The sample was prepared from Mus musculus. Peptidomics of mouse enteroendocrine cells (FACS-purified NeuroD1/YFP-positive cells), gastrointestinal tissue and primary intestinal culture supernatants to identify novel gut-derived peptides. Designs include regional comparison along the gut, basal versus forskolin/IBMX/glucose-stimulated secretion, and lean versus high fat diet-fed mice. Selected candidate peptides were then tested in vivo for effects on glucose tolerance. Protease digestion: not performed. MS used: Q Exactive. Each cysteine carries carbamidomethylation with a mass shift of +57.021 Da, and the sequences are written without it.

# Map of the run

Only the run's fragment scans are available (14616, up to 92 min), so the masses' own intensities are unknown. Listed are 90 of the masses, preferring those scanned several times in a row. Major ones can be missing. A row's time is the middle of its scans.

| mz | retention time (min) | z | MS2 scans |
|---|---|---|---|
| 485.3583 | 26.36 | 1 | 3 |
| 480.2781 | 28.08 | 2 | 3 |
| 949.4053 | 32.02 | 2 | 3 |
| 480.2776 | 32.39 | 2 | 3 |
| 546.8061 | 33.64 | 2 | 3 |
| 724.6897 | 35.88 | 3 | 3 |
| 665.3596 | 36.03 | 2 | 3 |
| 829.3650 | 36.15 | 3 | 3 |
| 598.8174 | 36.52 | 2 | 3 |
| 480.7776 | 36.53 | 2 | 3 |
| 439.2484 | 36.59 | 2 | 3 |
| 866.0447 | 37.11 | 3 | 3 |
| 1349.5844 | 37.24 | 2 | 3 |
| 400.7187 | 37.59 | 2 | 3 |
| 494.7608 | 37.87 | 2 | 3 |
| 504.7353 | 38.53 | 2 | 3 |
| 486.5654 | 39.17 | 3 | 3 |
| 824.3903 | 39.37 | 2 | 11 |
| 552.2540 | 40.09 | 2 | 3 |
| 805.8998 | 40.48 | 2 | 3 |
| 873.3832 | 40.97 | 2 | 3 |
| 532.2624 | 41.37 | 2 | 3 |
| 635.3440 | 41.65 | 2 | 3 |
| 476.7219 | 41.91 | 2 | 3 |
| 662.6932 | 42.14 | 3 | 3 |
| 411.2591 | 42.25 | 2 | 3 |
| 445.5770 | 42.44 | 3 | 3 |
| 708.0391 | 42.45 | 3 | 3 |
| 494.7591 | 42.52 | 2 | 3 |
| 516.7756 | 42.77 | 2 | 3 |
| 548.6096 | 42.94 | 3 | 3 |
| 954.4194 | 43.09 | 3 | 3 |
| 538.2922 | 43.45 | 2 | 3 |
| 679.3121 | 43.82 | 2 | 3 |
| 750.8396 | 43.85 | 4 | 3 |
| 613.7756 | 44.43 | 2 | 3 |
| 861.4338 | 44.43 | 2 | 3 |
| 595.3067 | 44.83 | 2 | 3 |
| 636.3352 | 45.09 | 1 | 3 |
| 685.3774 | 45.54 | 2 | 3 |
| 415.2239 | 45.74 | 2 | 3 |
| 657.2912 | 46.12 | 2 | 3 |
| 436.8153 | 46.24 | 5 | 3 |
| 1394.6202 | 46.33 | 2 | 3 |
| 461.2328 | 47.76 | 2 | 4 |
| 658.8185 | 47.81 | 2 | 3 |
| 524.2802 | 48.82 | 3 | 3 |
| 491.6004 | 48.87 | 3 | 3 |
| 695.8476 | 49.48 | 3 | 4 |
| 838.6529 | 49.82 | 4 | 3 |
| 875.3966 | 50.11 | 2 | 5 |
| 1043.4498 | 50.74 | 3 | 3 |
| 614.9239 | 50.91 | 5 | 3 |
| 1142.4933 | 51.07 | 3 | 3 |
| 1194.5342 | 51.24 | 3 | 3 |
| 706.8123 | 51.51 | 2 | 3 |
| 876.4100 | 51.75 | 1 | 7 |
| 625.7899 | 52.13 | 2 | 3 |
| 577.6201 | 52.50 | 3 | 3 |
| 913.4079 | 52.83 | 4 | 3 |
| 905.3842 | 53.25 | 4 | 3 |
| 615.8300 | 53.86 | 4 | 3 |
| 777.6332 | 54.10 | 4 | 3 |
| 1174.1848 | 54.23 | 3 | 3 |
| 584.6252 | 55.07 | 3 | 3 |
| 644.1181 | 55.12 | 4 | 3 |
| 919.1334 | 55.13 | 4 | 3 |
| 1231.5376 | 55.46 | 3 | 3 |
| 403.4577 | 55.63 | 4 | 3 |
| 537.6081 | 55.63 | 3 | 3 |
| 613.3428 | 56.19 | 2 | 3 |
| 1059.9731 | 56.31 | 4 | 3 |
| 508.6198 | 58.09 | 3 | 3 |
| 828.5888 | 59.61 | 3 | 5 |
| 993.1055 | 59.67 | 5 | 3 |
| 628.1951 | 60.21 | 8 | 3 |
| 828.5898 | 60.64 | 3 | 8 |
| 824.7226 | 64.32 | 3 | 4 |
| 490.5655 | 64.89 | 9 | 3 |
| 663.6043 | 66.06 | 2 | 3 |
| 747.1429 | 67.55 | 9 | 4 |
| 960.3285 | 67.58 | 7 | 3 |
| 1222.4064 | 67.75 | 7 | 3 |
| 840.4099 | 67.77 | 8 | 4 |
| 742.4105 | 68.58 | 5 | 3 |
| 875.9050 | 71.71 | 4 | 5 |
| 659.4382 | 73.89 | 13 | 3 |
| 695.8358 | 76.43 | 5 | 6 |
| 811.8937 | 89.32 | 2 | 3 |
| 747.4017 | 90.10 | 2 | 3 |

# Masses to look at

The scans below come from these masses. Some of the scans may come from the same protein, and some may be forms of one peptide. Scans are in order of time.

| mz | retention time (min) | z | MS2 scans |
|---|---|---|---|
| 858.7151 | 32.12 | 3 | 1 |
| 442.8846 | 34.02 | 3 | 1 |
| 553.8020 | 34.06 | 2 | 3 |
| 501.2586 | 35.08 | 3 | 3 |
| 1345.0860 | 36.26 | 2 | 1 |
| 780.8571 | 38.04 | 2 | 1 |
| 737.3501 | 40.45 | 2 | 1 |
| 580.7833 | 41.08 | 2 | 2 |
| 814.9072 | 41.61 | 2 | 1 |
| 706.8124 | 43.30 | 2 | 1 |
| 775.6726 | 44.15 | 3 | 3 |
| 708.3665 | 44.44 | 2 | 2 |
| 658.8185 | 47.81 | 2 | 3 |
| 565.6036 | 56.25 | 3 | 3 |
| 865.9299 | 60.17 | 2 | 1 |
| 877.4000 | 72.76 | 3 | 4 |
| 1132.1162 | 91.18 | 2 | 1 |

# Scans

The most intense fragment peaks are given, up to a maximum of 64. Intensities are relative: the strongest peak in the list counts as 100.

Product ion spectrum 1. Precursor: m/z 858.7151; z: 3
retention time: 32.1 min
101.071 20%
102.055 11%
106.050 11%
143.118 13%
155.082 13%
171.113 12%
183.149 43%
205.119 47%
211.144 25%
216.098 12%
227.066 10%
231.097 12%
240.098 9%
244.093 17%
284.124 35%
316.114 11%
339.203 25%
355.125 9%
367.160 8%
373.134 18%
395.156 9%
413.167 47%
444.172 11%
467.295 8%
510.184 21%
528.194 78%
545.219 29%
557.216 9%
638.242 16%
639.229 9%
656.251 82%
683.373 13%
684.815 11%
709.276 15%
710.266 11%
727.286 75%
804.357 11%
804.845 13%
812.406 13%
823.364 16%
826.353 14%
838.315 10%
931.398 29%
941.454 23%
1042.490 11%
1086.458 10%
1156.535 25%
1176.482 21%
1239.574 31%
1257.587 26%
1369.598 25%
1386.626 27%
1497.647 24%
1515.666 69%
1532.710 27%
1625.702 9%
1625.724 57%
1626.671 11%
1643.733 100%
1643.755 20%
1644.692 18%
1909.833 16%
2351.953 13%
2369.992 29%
Ions assigned: imm Q = 101.07 | imm E = 102.06 | y1 = 106.05 | internal AV-CO = 143.12 | internal PG = 155.08 | internal AV = 171.11 | a2 = 183.15 | y2 = 205.12 | b2 = 211.14 | internal TN = 216.10 | internal ET = 231.10 | internal DQ = 244.09 | internal PGE = 284.12 | internal GEE = 316.11 | b3 = 339.20 | internal EDQ-H2O = 355.13 | internal EDQ = 373.13 | internal PGEE = 413.17 | internal EDQA = 444.17 | b4 = 467.30 | internal PGEED = 528.19 | internal PGEEDQ = 656.25 | b6 = 683.37 | b12-H2O++ = 684.82 | b7 = 812.41 | y9 = 931.40 | b8 = 941.45 | b9 = 1042.49 | b10 = 1156.54 | b11-H2O = 1239.57 | b11 = 1257.59 | b12-NH3 = 1369.60 | b12 = 1386.63 | b13-H2O = 1497.65 | b13 = 1515.67 | b14-H2O = 1625.72 | b14 = 1643.73 | b17-NH3 = 1909.83 | b21 = 2369.99
Call: PIQKTDEETNTEEQPGEEDQAVS
Est. probability: 99%
Protein: Defensin, alpha, 34 (Defa34, D3Z0J0)

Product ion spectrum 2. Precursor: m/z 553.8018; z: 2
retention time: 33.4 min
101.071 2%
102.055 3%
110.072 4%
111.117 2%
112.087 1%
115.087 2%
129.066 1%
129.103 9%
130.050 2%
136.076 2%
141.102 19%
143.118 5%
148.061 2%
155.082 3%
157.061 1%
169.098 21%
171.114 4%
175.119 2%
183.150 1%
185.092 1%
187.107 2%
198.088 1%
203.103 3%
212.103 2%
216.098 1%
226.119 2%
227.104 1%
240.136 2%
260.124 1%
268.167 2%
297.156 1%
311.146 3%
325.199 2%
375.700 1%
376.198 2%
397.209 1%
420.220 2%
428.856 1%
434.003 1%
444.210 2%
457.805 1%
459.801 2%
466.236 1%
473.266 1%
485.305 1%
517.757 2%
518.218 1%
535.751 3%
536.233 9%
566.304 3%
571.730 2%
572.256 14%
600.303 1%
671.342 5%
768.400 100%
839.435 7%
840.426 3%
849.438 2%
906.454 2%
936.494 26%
Ions assigned: imm R-NH3 = 112.09 | internal AP-CO = 141.10 | a2 = 143.12 | internal GP = 155.08 | internal AP = 169.10 | b2 = 171.11 | y2-H2O = 185.09 | y2 = 203.10 | internal APA = 240.14 | y3 = 260.12 | b3 = 268.17 | internal PAR = 325.20 | y8-H2O++ = 375.70 | y9++ = 420.22 | y5 = 444.21 | internal PARPSG = 566.30 | y6 = 600.30 | y7 = 671.34 | y8 = 768.40 | y9 = 839.44 | y10 = 936.49
Call: VAPAPARPSGPS
Est. probability: 99%
Protein: Coatomer subunit delta (Arcn1, Q5XJY5)

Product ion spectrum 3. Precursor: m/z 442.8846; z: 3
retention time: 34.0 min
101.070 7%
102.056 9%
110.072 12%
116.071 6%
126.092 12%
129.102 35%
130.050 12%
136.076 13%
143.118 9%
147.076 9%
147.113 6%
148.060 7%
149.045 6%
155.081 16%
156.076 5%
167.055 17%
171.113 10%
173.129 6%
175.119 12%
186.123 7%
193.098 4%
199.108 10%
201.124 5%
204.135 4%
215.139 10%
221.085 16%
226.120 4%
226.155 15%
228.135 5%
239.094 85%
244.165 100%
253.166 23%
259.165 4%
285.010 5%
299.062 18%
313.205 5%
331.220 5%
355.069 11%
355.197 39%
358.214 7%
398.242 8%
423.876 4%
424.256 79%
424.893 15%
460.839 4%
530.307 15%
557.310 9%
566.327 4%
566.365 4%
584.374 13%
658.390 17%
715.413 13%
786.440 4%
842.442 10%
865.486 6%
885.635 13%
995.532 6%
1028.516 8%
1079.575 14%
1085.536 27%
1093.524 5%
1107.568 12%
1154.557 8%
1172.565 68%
Ions assigned: imm E = 102.06 | b2 = 155.08 | y1 = 175.12 | y2 = 331.22 | y12+++ = 423.88 | y4 = 557.31 | y7 = 842.44 | y9 = 1028.52 | y10 = 1085.54 | y11-H2O = 1154.56 | y11 = 1172.57
Call: GPSGGEGVEPERR
Est. probability: 99%
Protein: LIM and SH3 domain protein 1 (Lasp1, Q61792)

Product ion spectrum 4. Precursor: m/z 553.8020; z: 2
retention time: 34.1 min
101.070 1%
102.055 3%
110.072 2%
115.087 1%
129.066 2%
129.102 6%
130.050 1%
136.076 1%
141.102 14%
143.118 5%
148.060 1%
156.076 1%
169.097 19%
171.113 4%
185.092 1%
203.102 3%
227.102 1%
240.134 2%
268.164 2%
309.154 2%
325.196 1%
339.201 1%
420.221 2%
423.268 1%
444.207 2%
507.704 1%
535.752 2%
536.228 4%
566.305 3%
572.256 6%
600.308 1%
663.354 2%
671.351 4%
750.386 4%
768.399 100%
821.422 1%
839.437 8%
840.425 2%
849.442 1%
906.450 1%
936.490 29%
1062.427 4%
The same precursor as scan 2. Recurring here: scan 2's y2, y5, y6, y7, y8, y9, y9++ and y10.
Ions assigned: internal AP-CO = 141.10 | a2 = 143.12 | internal AP = 169.10 | b2 = 171.11 | y2-H2O = 185.09 | y2 = 203.10 | internal APA = 240.13 | b3 = 268.16 | internal PAR = 325.20 | b4 = 339.20 | y9++ = 420.22 | y5 = 444.21 | internal PARPSG = 566.31 | y6 = 600.31 | y7 = 671.35 | y8-H2O = 750.39 | y8 = 768.40 | y9-H2O = 821.42 | y9 = 839.44 | y10 = 936.49
Call: VAPAPARPSGPS
Est. probability: 99%
Protein: Coatomer subunit delta (Arcn1, Q5XJY5)

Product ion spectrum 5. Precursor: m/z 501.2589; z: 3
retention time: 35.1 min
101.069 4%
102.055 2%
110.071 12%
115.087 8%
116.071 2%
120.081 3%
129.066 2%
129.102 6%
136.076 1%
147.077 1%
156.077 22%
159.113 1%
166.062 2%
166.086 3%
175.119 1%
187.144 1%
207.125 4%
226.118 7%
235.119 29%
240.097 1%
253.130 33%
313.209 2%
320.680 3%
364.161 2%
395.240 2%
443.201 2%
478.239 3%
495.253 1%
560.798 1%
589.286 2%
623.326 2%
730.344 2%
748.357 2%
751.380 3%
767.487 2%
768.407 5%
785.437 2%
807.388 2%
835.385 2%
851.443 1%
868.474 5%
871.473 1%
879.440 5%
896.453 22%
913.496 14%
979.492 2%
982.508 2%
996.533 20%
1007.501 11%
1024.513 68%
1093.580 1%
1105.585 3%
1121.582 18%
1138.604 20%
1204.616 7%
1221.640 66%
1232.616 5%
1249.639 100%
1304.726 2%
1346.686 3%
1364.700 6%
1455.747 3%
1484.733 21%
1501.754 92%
Ions assigned: imm E = 102.06 | imm H = 110.07 | y1 = 156.08 | internal QP = 226.12 | y2-H2O = 235.12 | y2 = 253.13 | b2 = 313.21 | b5++ = 320.68 | y3-NH3 = 364.16 | y4 = 478.24 | p-H2O+++ = 495.25 | b5-NH3 = 623.33 | b6-NH3 = 751.38 | b6 = 768.41 | b7-NH3 = 879.44 | b8-NH3 = 1007.50 | a9 = 1093.58 | b9 = 1121.58 | a10 = 1221.64 | b10-NH3 = 1232.62 | b10 = 1249.64 | b11 = 1346.69 | p = 1501.75
Call: RRPTEQQQPQPH
Est. probability: 99%
Protein: LIM and SH3 domain protein 1 (Lasp1, Q61792)

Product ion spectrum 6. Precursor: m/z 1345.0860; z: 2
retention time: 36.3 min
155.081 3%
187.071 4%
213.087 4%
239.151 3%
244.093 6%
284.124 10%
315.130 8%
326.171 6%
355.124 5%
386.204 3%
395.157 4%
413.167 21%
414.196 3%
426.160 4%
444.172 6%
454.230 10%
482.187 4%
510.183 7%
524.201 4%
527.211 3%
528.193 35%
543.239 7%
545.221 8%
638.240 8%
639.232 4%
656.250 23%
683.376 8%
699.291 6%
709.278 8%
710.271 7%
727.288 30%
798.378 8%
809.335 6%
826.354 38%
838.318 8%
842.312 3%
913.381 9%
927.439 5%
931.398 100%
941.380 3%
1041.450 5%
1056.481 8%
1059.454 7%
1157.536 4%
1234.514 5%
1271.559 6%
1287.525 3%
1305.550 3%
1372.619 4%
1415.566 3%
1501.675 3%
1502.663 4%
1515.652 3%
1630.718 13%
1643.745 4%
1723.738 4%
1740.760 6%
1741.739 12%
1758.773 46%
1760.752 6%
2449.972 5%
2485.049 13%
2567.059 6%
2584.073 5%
Against scan 1, the neutral mass is about 115.03 Da heavier. Recurring here: that scan's y9. Moved by the same mass: scan 1's b2 to 326.17 (b3 here), b3 to 454.23 (b4 here), b7 to 927.44 (b8 here), b8 to 1056.48 (b9 here), b9 to 1157.54 (b10 here).
Ions assigned: internal PG = 155.08 | internal GE = 187.07 | b2 = 213.09 | internal DQ = 244.09 | internal PGE = 284.12 | internal DQA = 315.13 | b3 = 326.17 | y4-H2O = 386.20 | internal PGEE = 413.17 | internal DQAV = 414.20 | internal EDQA = 444.17 | b4 = 454.23 | internal PGEED = 528.19 | internal PGEEDQ = 656.25 | b6 = 683.38 | y9-H2O = 913.38 | b8 = 927.44 | y9 = 931.40 | y10-H2O = 1041.45 | b9 = 1056.48 | y10 = 1059.45 | b10 = 1157.54 | b22-NH3++ = 1234.51 | b11 = 1271.56 | b12 = 1372.62 | b13 = 1501.68 | b14 = 1630.72 | b15-H2O = 1740.76 | b15-NH3 = 1741.74 | b15 = 1758.77 | b22 = 2485.05 | b23-NH3 = 2567.06 | b23 = 2584.07
Call: DPIQKTDEETNTEEQPGEEDQAVS
Est. probability: 99%
Protein: Defensin, alpha, 34 (Defa34, D3Z0J0)

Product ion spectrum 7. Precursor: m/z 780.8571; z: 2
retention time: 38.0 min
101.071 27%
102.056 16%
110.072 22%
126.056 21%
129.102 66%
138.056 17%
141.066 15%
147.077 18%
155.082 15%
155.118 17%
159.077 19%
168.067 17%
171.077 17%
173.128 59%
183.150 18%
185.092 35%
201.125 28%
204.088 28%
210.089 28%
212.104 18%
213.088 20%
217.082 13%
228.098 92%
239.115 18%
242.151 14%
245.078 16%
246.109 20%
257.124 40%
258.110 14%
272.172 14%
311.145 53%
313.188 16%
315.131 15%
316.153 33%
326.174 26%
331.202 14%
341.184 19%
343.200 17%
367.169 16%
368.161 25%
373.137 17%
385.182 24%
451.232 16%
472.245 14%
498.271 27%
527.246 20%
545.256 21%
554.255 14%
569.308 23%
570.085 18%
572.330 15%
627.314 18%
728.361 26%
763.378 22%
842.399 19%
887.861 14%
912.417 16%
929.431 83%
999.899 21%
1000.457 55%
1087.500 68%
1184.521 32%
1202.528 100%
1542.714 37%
Ions assigned: imm Q = 101.07 | imm E = 102.06 | imm H = 110.07 | b2-H2O = 141.07 | b2 = 159.08 | internal SI-CO = 173.13 | internal SI = 201.13 | b3-H2O = 228.10 | y2-H2O = 239.12 | internal LQ = 242.15 | b3 = 246.11 | y2 = 257.12 | internal SID = 316.15 | b4-H2O = 341.18 | internal LQT = 343.20 | y3-H2O = 367.17 | y3-NH3 = 368.16 | y3 = 385.18 | y4 = 498.27 | y5 = 627.31 | y6 = 728.36 | y7 = 842.40 | y8-NH3 = 912.42 | y8 = 929.43 | y9 = 1000.46 | y10 = 1087.50 | y11-H2O = 1184.52 | y11 = 1202.53
Call: ASSIDSASNTELQTH
Est. probability: 99%
Protein: Lipopolysaccharide-responsive and beige-like anchor protein (Lrba, Q9ESE1)

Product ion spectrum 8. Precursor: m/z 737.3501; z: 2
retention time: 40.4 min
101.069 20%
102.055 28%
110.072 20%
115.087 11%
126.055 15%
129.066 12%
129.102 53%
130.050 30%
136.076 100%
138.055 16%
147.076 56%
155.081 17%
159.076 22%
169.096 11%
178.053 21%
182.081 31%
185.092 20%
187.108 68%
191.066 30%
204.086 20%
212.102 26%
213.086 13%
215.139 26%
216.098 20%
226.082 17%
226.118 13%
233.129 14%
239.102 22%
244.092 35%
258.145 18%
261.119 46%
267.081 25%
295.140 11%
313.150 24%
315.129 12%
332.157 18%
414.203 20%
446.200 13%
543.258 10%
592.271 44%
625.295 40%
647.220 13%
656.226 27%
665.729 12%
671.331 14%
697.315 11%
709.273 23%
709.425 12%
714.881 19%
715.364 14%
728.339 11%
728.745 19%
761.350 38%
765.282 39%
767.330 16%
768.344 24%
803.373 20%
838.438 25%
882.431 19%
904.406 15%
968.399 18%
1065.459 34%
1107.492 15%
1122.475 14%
Ions assigned: imm Q = 101.07 | y1-H2O = 129.07 | y1-NH3 = 130.05 | imm Y = 136.08 | y1 = 147.08 | b2 = 159.08 | y2-NH3 = 244.09 | b3 = 258.15 | y2 = 261.12 | internal PSQ-H2O = 295.14 | internal PSQ = 313.15 | y3-NH3 = 315.13 | y3 = 332.16 | internal NPYA = 446.20 | internal PNPYA = 543.26 | y5 = 592.27 | internal PSQTPN = 625.30 | b7 = 671.33 | p-H2O++ = 728.34 | y7 = 803.37 | b9 = 882.43 | y8 = 904.41
Call: TGVPSQTPNPYANQ
Est. probability: 99%
Protein: Mucin-13 (Muc13, P19467)

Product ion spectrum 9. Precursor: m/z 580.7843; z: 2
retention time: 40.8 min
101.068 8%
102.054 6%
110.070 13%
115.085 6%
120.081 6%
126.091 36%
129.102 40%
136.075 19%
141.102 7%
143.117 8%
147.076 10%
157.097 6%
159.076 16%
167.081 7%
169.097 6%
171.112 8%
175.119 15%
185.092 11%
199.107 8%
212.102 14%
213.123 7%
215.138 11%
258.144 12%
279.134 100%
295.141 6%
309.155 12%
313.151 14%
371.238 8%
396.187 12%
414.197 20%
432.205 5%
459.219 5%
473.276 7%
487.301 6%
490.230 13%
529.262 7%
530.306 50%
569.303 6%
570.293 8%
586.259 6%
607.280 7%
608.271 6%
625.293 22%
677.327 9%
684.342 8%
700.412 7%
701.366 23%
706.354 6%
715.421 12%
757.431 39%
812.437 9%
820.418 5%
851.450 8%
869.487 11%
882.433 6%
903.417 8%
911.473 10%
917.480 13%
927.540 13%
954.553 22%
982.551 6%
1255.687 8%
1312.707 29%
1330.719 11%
Against scan 8, the neutral mass is about 313.13 Da lighter. The peaks in common include scan 8's b2, b3 and b9. Moved by the same mass: that scan's y5 to 279.13 (y2 here), y7 to 490.23 (y4 here).
Ions assigned: imm Y = 136.08 | b2 = 159.08 | b3 = 258.14 | y2 = 279.13 | internal PSQ-H2O = 295.14 | internal PNP = 309.16 | internal PSQ = 313.15 | internal PSQT = 414.20 | y4 = 490.23 | b6 = 570.29 | internal PSQTPN = 625.29 | b9 = 882.43 | y8 = 903.42
Call: TGVPSQTPNPY
Est. probability: 98%
Protein: Mucin-13 (Muc13, P19467)

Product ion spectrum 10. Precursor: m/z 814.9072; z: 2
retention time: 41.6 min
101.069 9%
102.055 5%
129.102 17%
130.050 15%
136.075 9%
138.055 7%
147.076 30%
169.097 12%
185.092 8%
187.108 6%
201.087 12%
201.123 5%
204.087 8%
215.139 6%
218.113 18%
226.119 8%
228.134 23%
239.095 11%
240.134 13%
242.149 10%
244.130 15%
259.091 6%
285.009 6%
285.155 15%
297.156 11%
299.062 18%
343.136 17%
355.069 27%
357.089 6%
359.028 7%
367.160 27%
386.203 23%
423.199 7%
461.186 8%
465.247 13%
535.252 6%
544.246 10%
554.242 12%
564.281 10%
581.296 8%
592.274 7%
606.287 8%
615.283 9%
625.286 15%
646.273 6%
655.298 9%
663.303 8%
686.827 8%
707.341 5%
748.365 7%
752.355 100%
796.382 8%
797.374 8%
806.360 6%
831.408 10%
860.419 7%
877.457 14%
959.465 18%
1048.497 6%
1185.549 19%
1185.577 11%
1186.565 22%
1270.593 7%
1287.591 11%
Ions assigned: imm Q = 101.07 | y1-NH3 = 130.05 | y1 = 147.08 | y2-NH3 = 201.09 | y2 = 218.11 | internal APA = 240.13 | b3 = 285.16 | internal QPA = 297.16 | internal PPGD = 367.16 | y4 = 386.20 | internal PAPAQ = 465.25 | internal PPGDPA = 535.25 | b6-NH3 = 564.28 | y7 = 655.30 | y8 = 752.36 | b9-NH3 = 860.42 | b9 = 877.46 | y11 = 1048.50
Call: GNLQPAPAQPPGDPAAQ
Est. probability: 90%
Protein: Ubiquitin domain-containing protein UBFD1 (Ubfd1, Q78JW9)

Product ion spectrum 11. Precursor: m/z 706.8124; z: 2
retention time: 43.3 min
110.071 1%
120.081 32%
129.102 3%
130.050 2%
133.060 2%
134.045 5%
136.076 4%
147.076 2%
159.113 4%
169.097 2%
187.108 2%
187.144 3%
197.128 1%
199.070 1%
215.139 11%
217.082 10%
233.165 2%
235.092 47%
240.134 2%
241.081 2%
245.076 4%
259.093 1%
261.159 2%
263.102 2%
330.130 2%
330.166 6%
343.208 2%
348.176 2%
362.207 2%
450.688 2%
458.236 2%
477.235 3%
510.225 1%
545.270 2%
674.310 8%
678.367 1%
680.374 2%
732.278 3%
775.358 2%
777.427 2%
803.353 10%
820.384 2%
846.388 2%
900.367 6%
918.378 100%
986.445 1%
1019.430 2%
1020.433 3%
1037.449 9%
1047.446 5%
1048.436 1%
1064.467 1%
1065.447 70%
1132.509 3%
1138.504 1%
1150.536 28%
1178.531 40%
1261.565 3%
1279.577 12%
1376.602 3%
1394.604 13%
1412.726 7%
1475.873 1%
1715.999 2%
Ions assigned: imm F = 120.08 | y1 = 134.05 | a2 = 159.11 | b2-H2O = 169.10 | b2 = 187.11 | internal LT-CO = 187.14 | internal LT-H2O = 197.13 | internal LT = 215.14 | y2-H2O = 217.08 | internal FL-CO = 233.17 | y2 = 235.09 | internal EE-H2O = 241.08 | internal ED = 245.08 | internal EE = 259.09 | internal FL = 261.16 | internal DF = 263.10 | y3-H2O = 330.17 | b3 = 343.21 | y3 = 348.18 | internal FLT = 362.21 | b8-H2O++ = 450.69 | b4 = 458.24 | y4-H2O = 477.24 | b5 = 545.27 | b6 = 674.31 | a7 = 775.36 | b7 = 803.35 | b8-H2O = 900.37 | b8 = 918.38 | a9 = 1037.45 | b9-H2O = 1047.45 | b9 = 1065.45 | a10 = 1150.54 | b10 = 1178.53 | b11-H2O = 1261.57 | b11 = 1279.58
Call: SVRDSEEDFLTD
Est. probability: 99%
Protein: Caspase-1 (Casp1, P29452)

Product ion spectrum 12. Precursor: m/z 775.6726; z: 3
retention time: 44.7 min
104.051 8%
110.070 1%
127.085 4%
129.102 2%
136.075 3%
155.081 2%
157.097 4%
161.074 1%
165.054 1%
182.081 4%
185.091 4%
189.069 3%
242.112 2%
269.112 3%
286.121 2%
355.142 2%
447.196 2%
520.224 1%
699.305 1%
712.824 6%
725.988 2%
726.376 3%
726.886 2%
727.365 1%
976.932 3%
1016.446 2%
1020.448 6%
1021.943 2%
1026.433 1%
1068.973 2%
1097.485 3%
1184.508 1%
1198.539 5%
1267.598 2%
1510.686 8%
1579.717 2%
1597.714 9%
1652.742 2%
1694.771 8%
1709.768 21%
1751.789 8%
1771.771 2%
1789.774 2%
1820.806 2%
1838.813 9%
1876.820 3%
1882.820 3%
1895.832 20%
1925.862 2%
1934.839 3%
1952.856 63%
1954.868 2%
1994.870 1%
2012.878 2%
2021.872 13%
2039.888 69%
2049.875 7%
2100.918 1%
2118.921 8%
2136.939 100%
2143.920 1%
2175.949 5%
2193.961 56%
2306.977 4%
Ions assigned: imm M = 104.05 | internal GP-CO = 127.09 | internal GV-CO = 129.10 | imm Y = 136.08 | internal GP = 155.08 | internal GV = 157.10 | a2 = 161.07 | y1 = 182.08 | internal PS = 185.09 | b2 = 189.07 | internal GPS = 242.11 | y2 = 269.11 | b3 = 286.12 | b4-H2O = 355.14 | y12++ = 712.82 | y18++ = 976.93 | y19++ = 1020.45 | y20++ = 1068.97 | y21++ = 1097.49 | y10 = 1198.54 | y14 = 1652.74 | y15 = 1709.77 | y16-H2O = 1820.81 | y16 = 1838.81 | b18 = 1882.82 | y17 = 1895.83 | y18-H2O = 1934.84 | y18 = 1952.86 | y19-H2O = 2021.87 | y19 = 2039.89 | y20-H2O = 2118.92 | y20 = 2136.94 | b21 = 2143.92 | y21-H2O = 2175.95 | y21 = 2193.96
Call: MGPSGGEGVEPERREAQDSSSY
Est. probability: 99%
Protein: LIM and SH3 domain protein 1 (Lasp1, Q61792)

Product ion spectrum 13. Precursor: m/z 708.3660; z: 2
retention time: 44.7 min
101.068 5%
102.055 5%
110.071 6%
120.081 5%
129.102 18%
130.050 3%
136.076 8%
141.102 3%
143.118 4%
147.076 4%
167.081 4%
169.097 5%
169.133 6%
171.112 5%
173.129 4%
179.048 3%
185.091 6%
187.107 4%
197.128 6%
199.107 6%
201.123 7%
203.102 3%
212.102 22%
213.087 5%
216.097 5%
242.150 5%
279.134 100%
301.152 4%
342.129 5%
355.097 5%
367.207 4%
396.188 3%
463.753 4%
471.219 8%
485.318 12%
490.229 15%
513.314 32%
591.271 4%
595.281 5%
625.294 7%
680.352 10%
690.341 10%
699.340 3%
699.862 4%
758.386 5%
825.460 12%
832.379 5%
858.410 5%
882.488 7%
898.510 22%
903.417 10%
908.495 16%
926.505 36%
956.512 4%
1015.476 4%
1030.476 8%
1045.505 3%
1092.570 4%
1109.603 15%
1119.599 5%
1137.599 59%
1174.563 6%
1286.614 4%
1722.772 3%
Against scan 9, this peptide measures about 255.16 Da heavier. Recurring here: that scan's y2, y4 and y8. Shifted by that mass: scan 9's b3 to 513.31 (b5 here), b6 to 825.46 (b8 here), b9 to 1137.60 (b11 here).
Ions assigned: imm Y = 136.08 | internal PS-H2O = 167.08 | internal VP-CO = 169.13 | internal TP-CO = 171.11 | internal PS = 185.09 | internal VP = 197.13 | internal TP = 199.11 | internal PN = 212.10 | internal SQ = 216.10 | y2 = 279.13 | b9++ = 463.75 | a5 = 485.32 | y4 = 490.23 | b5 = 513.31 | y5 = 591.27 | internal PSQTPN = 625.29 | b8 = 825.46 | a9 = 898.51 | y8 = 903.42 | b9-H2O = 908.50 | b9 = 926.51 | a11 = 1109.60 | b11-H2O = 1119.60 | b11 = 1137.60
Call: VRTGVPSQTPNPY
Est. probability: 90%
Protein: Mucin-13 (Muc13, P19467)

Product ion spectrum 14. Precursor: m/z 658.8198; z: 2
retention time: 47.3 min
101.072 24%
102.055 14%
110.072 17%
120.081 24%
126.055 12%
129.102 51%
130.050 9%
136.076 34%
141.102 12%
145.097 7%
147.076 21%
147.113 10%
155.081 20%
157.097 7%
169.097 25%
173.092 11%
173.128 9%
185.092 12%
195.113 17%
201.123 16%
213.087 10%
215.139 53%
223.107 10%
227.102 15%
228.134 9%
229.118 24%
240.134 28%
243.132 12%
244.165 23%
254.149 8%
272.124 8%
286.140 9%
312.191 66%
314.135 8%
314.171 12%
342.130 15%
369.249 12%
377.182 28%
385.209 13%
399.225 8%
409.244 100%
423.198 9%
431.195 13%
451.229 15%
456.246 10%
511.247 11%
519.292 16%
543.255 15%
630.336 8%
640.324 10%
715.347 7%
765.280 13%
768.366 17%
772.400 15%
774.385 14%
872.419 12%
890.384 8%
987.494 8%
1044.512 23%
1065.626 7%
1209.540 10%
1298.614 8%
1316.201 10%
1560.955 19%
Ions assigned: imm Q = 101.07 | imm E = 102.06 | imm Y = 136.08 | a2 = 201.12 | y2 = 215.14 | b2 = 229.12 | y3 = 312.19 | y4 = 409.24 | b8-H2O = 890.38
Call: VETTEGYQPPPV
Est. probability: 90%
Protein: Synaptogyrin-2 (Syngr2, O55101)

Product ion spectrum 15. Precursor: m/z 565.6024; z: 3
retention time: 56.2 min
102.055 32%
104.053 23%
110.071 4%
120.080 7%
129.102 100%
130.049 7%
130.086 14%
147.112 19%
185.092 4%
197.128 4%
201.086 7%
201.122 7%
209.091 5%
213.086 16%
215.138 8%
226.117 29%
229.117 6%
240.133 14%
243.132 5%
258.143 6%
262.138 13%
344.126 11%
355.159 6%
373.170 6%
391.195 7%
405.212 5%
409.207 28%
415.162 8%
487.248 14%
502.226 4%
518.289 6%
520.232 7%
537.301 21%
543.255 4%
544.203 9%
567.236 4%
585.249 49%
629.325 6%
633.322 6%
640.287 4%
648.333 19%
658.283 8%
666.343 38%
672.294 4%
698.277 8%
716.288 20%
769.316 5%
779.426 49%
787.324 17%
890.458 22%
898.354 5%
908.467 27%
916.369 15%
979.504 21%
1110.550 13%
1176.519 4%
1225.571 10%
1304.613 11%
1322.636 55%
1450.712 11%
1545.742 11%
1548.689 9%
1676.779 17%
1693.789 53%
Ions assigned: a1 = 102.06 | y1-H2O = 129.10 | y1-NH3 = 130.09 | y1 = 147.11 | internal QLY = 405.21 | internal EREQ = 543.26 | y5-H2O = 648.33 | y5 = 666.34 | b5 = 672.29 | b6-H2O = 769.32 | y6 = 779.43 | b6 = 787.32 | y7-H2O = 890.46 | b7-H2O = 898.35 | y7 = 908.47 | b7 = 916.37 | b12 = 1548.69
Call: EEREQDEIDQLYK
Est. probability: 65%
Other candidates: EEREQDIEDQLYK, 5%; something unlisted, 30%
The order of two neighbouring residues is in doubt.

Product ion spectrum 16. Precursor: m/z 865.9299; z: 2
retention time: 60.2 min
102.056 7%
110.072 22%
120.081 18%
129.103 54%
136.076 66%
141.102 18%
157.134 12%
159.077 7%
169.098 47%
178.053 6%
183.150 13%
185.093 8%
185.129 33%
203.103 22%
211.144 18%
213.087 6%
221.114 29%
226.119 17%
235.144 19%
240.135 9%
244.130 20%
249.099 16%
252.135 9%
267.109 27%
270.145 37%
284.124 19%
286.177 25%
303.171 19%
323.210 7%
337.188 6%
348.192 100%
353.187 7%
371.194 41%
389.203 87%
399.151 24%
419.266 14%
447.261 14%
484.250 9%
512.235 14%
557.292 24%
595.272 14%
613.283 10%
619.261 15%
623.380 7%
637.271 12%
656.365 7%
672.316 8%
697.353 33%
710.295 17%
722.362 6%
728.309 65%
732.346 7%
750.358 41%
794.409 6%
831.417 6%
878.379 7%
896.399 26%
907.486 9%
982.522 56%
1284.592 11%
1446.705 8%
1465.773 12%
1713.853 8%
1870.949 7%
Ions assigned: y1-H2O = 102.06 | imm Y = 136.08 | a2 = 157.13 | b2 = 185.13 | y2-H2O = 203.10 | y2 = 221.11 | internal APA = 240.14 | internal PAT-H2O = 252.14 | internal PAT = 270.15 | internal PAD = 284.12 | internal PAPA = 337.19 | b3 = 348.19 | y4-H2O = 371.19 | y4 = 389.20 | internal PADD = 399.15 | a4 = 419.27 | b4 = 447.26 | internal PADDL = 512.24 | y6 = 557.29 | internal PADDLT = 613.28 | y7 = 672.32 | y13 = 1284.59
Call: AIYVPADDLTDPAPATT
Est. probability: 90%
Protein: ATP synthase F(1) complex catalytic subunit beta, mitochondrial (Atp5f1b, P56480)

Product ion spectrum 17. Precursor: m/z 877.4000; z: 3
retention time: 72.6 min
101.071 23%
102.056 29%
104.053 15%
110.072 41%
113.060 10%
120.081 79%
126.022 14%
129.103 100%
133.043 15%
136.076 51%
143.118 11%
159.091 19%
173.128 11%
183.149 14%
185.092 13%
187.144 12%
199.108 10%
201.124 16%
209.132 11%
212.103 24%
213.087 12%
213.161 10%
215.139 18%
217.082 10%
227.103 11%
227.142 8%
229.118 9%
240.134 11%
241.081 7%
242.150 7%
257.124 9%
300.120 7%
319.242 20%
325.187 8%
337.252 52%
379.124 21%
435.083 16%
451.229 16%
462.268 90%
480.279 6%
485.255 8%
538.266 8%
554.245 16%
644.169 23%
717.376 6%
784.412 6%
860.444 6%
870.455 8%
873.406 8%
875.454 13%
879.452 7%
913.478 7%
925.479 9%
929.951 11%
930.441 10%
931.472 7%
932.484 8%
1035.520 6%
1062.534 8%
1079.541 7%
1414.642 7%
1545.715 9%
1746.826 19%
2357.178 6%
Ions assigned: nothing assigned
Call: no peptide assigned

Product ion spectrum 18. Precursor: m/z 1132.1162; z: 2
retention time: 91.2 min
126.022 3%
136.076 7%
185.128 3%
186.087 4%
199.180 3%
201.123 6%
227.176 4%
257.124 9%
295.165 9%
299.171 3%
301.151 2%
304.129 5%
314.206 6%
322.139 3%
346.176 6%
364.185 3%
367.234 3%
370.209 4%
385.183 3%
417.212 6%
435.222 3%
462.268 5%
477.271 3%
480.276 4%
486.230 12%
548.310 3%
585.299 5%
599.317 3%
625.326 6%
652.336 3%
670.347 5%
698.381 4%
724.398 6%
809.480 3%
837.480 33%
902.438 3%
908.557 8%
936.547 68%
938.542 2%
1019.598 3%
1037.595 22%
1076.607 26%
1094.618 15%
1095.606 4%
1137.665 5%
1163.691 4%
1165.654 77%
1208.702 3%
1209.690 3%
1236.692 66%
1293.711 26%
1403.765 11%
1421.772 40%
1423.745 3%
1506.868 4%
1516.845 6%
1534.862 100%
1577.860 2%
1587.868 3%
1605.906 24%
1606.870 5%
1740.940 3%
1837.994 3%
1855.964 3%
Ions assigned: imm Y = 136.08 | internal IA = 185.13 | internal GQ = 186.09 | internal LL-CO = 199.18 | internal VT = 201.12 | internal LL = 227.18 | internal AGQ = 257.12 | y2 = 295.17 | internal GQI = 299.17 | internal TGAA = 301.15 | internal AYS-H2O = 304.13 | internal LVT = 314.21 | internal AYS = 322.14 | internal YSL-H2O = 346.18 | internal YSL = 364.19 | internal AGQI = 370.21 | internal IAYS = 435.22 | y4-H2O = 477.27 | b5 = 625.33 | b6 = 724.40 | b7 = 837.48 | a8 = 908.56 | b8 = 936.55 | b9 = 1037.60 | b10-H2O = 1076.61 | b10 = 1094.62 | a11 = 1137.67 | b11 = 1165.65 | a12 = 1208.70 | b12 = 1236.69 | b13 = 1293.71 | b14-H2O = 1403.77 | b14 = 1421.77 | a15 = 1506.87 | b15-H2O = 1516.85 | b15 = 1534.86 | b16-H2O = 1587.87 | b16 = 1605.91
Call: [+42.0106]-SEPIRVLVTGAAGQIAYSLLY
Est. probability: 99%
Protein: Malate dehydrogenase, cytoplasmic (Mdh1, P14152)

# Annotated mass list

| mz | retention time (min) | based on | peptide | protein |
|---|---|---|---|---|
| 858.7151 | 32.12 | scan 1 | PIQKTDEETNTEEQPGEEDQAVS | Defa34 |
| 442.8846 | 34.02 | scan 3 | GPSGGEGVEPERR | Lasp1 |
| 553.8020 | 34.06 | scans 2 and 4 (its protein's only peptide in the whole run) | VAPAPARPSGPS | Arcn1 (rests on one peptide) |
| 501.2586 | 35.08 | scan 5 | RRPTEQQQPQPH | Lasp1 |
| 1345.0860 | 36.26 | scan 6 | DPIQKTDEETNTEEQPGEEDQAVS | Defa34 |
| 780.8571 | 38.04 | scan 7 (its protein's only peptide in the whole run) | ASSIDSASNTELQTH | Lrba (rests on one peptide) |
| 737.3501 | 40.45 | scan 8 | TGVPSQTPNPYANQ | Muc13 |
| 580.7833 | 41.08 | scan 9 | TGVPSQTPNPY | Muc13 |
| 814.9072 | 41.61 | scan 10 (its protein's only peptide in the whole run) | GNLQPAPAQPPGDPAAQ | Ubfd1 (rests on one peptide) |
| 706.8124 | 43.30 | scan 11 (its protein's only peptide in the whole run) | SVRDSEEDFLTD | Casp1 (rests on one peptide) |
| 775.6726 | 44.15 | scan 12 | MGPSGGEGVEPERREAQDSSSY | Lasp1 |
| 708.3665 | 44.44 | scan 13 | VRTGVPSQTPNPY | Muc13 |
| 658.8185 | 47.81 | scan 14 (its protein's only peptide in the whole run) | VETTEGYQPPPV | Syngr2 (rests on one peptide) |
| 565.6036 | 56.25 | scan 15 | EEREQDEIDQLYK (uncertain) | - |
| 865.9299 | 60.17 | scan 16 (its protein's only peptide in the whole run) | AIYVPADDLTDPAPATT | Atp5f1b (rests on one peptide) |
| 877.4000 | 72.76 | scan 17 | no label | - |
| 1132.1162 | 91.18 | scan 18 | [+42.0106]-SEPIRVLVTGAAGQIAYSLLY | Mdh1 |

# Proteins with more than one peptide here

- Scans 1 and 6: 2 peptides of Defensin, alpha, 34 (Defa34, D3Z0J0). These scans cover residues 20-43 of its 93 residues.
- Scans 3, 5 and 12: 3 peptides of LIM and SH3 domain protein 1 (Lasp1, Q61792). These scans cover residues 131-164 of its 263 residues.
- Scans 8, 9 and 13: 3 peptides of Mucin-13 (Muc13, P19467). These scans cover residues 550-565 of its 573 residues.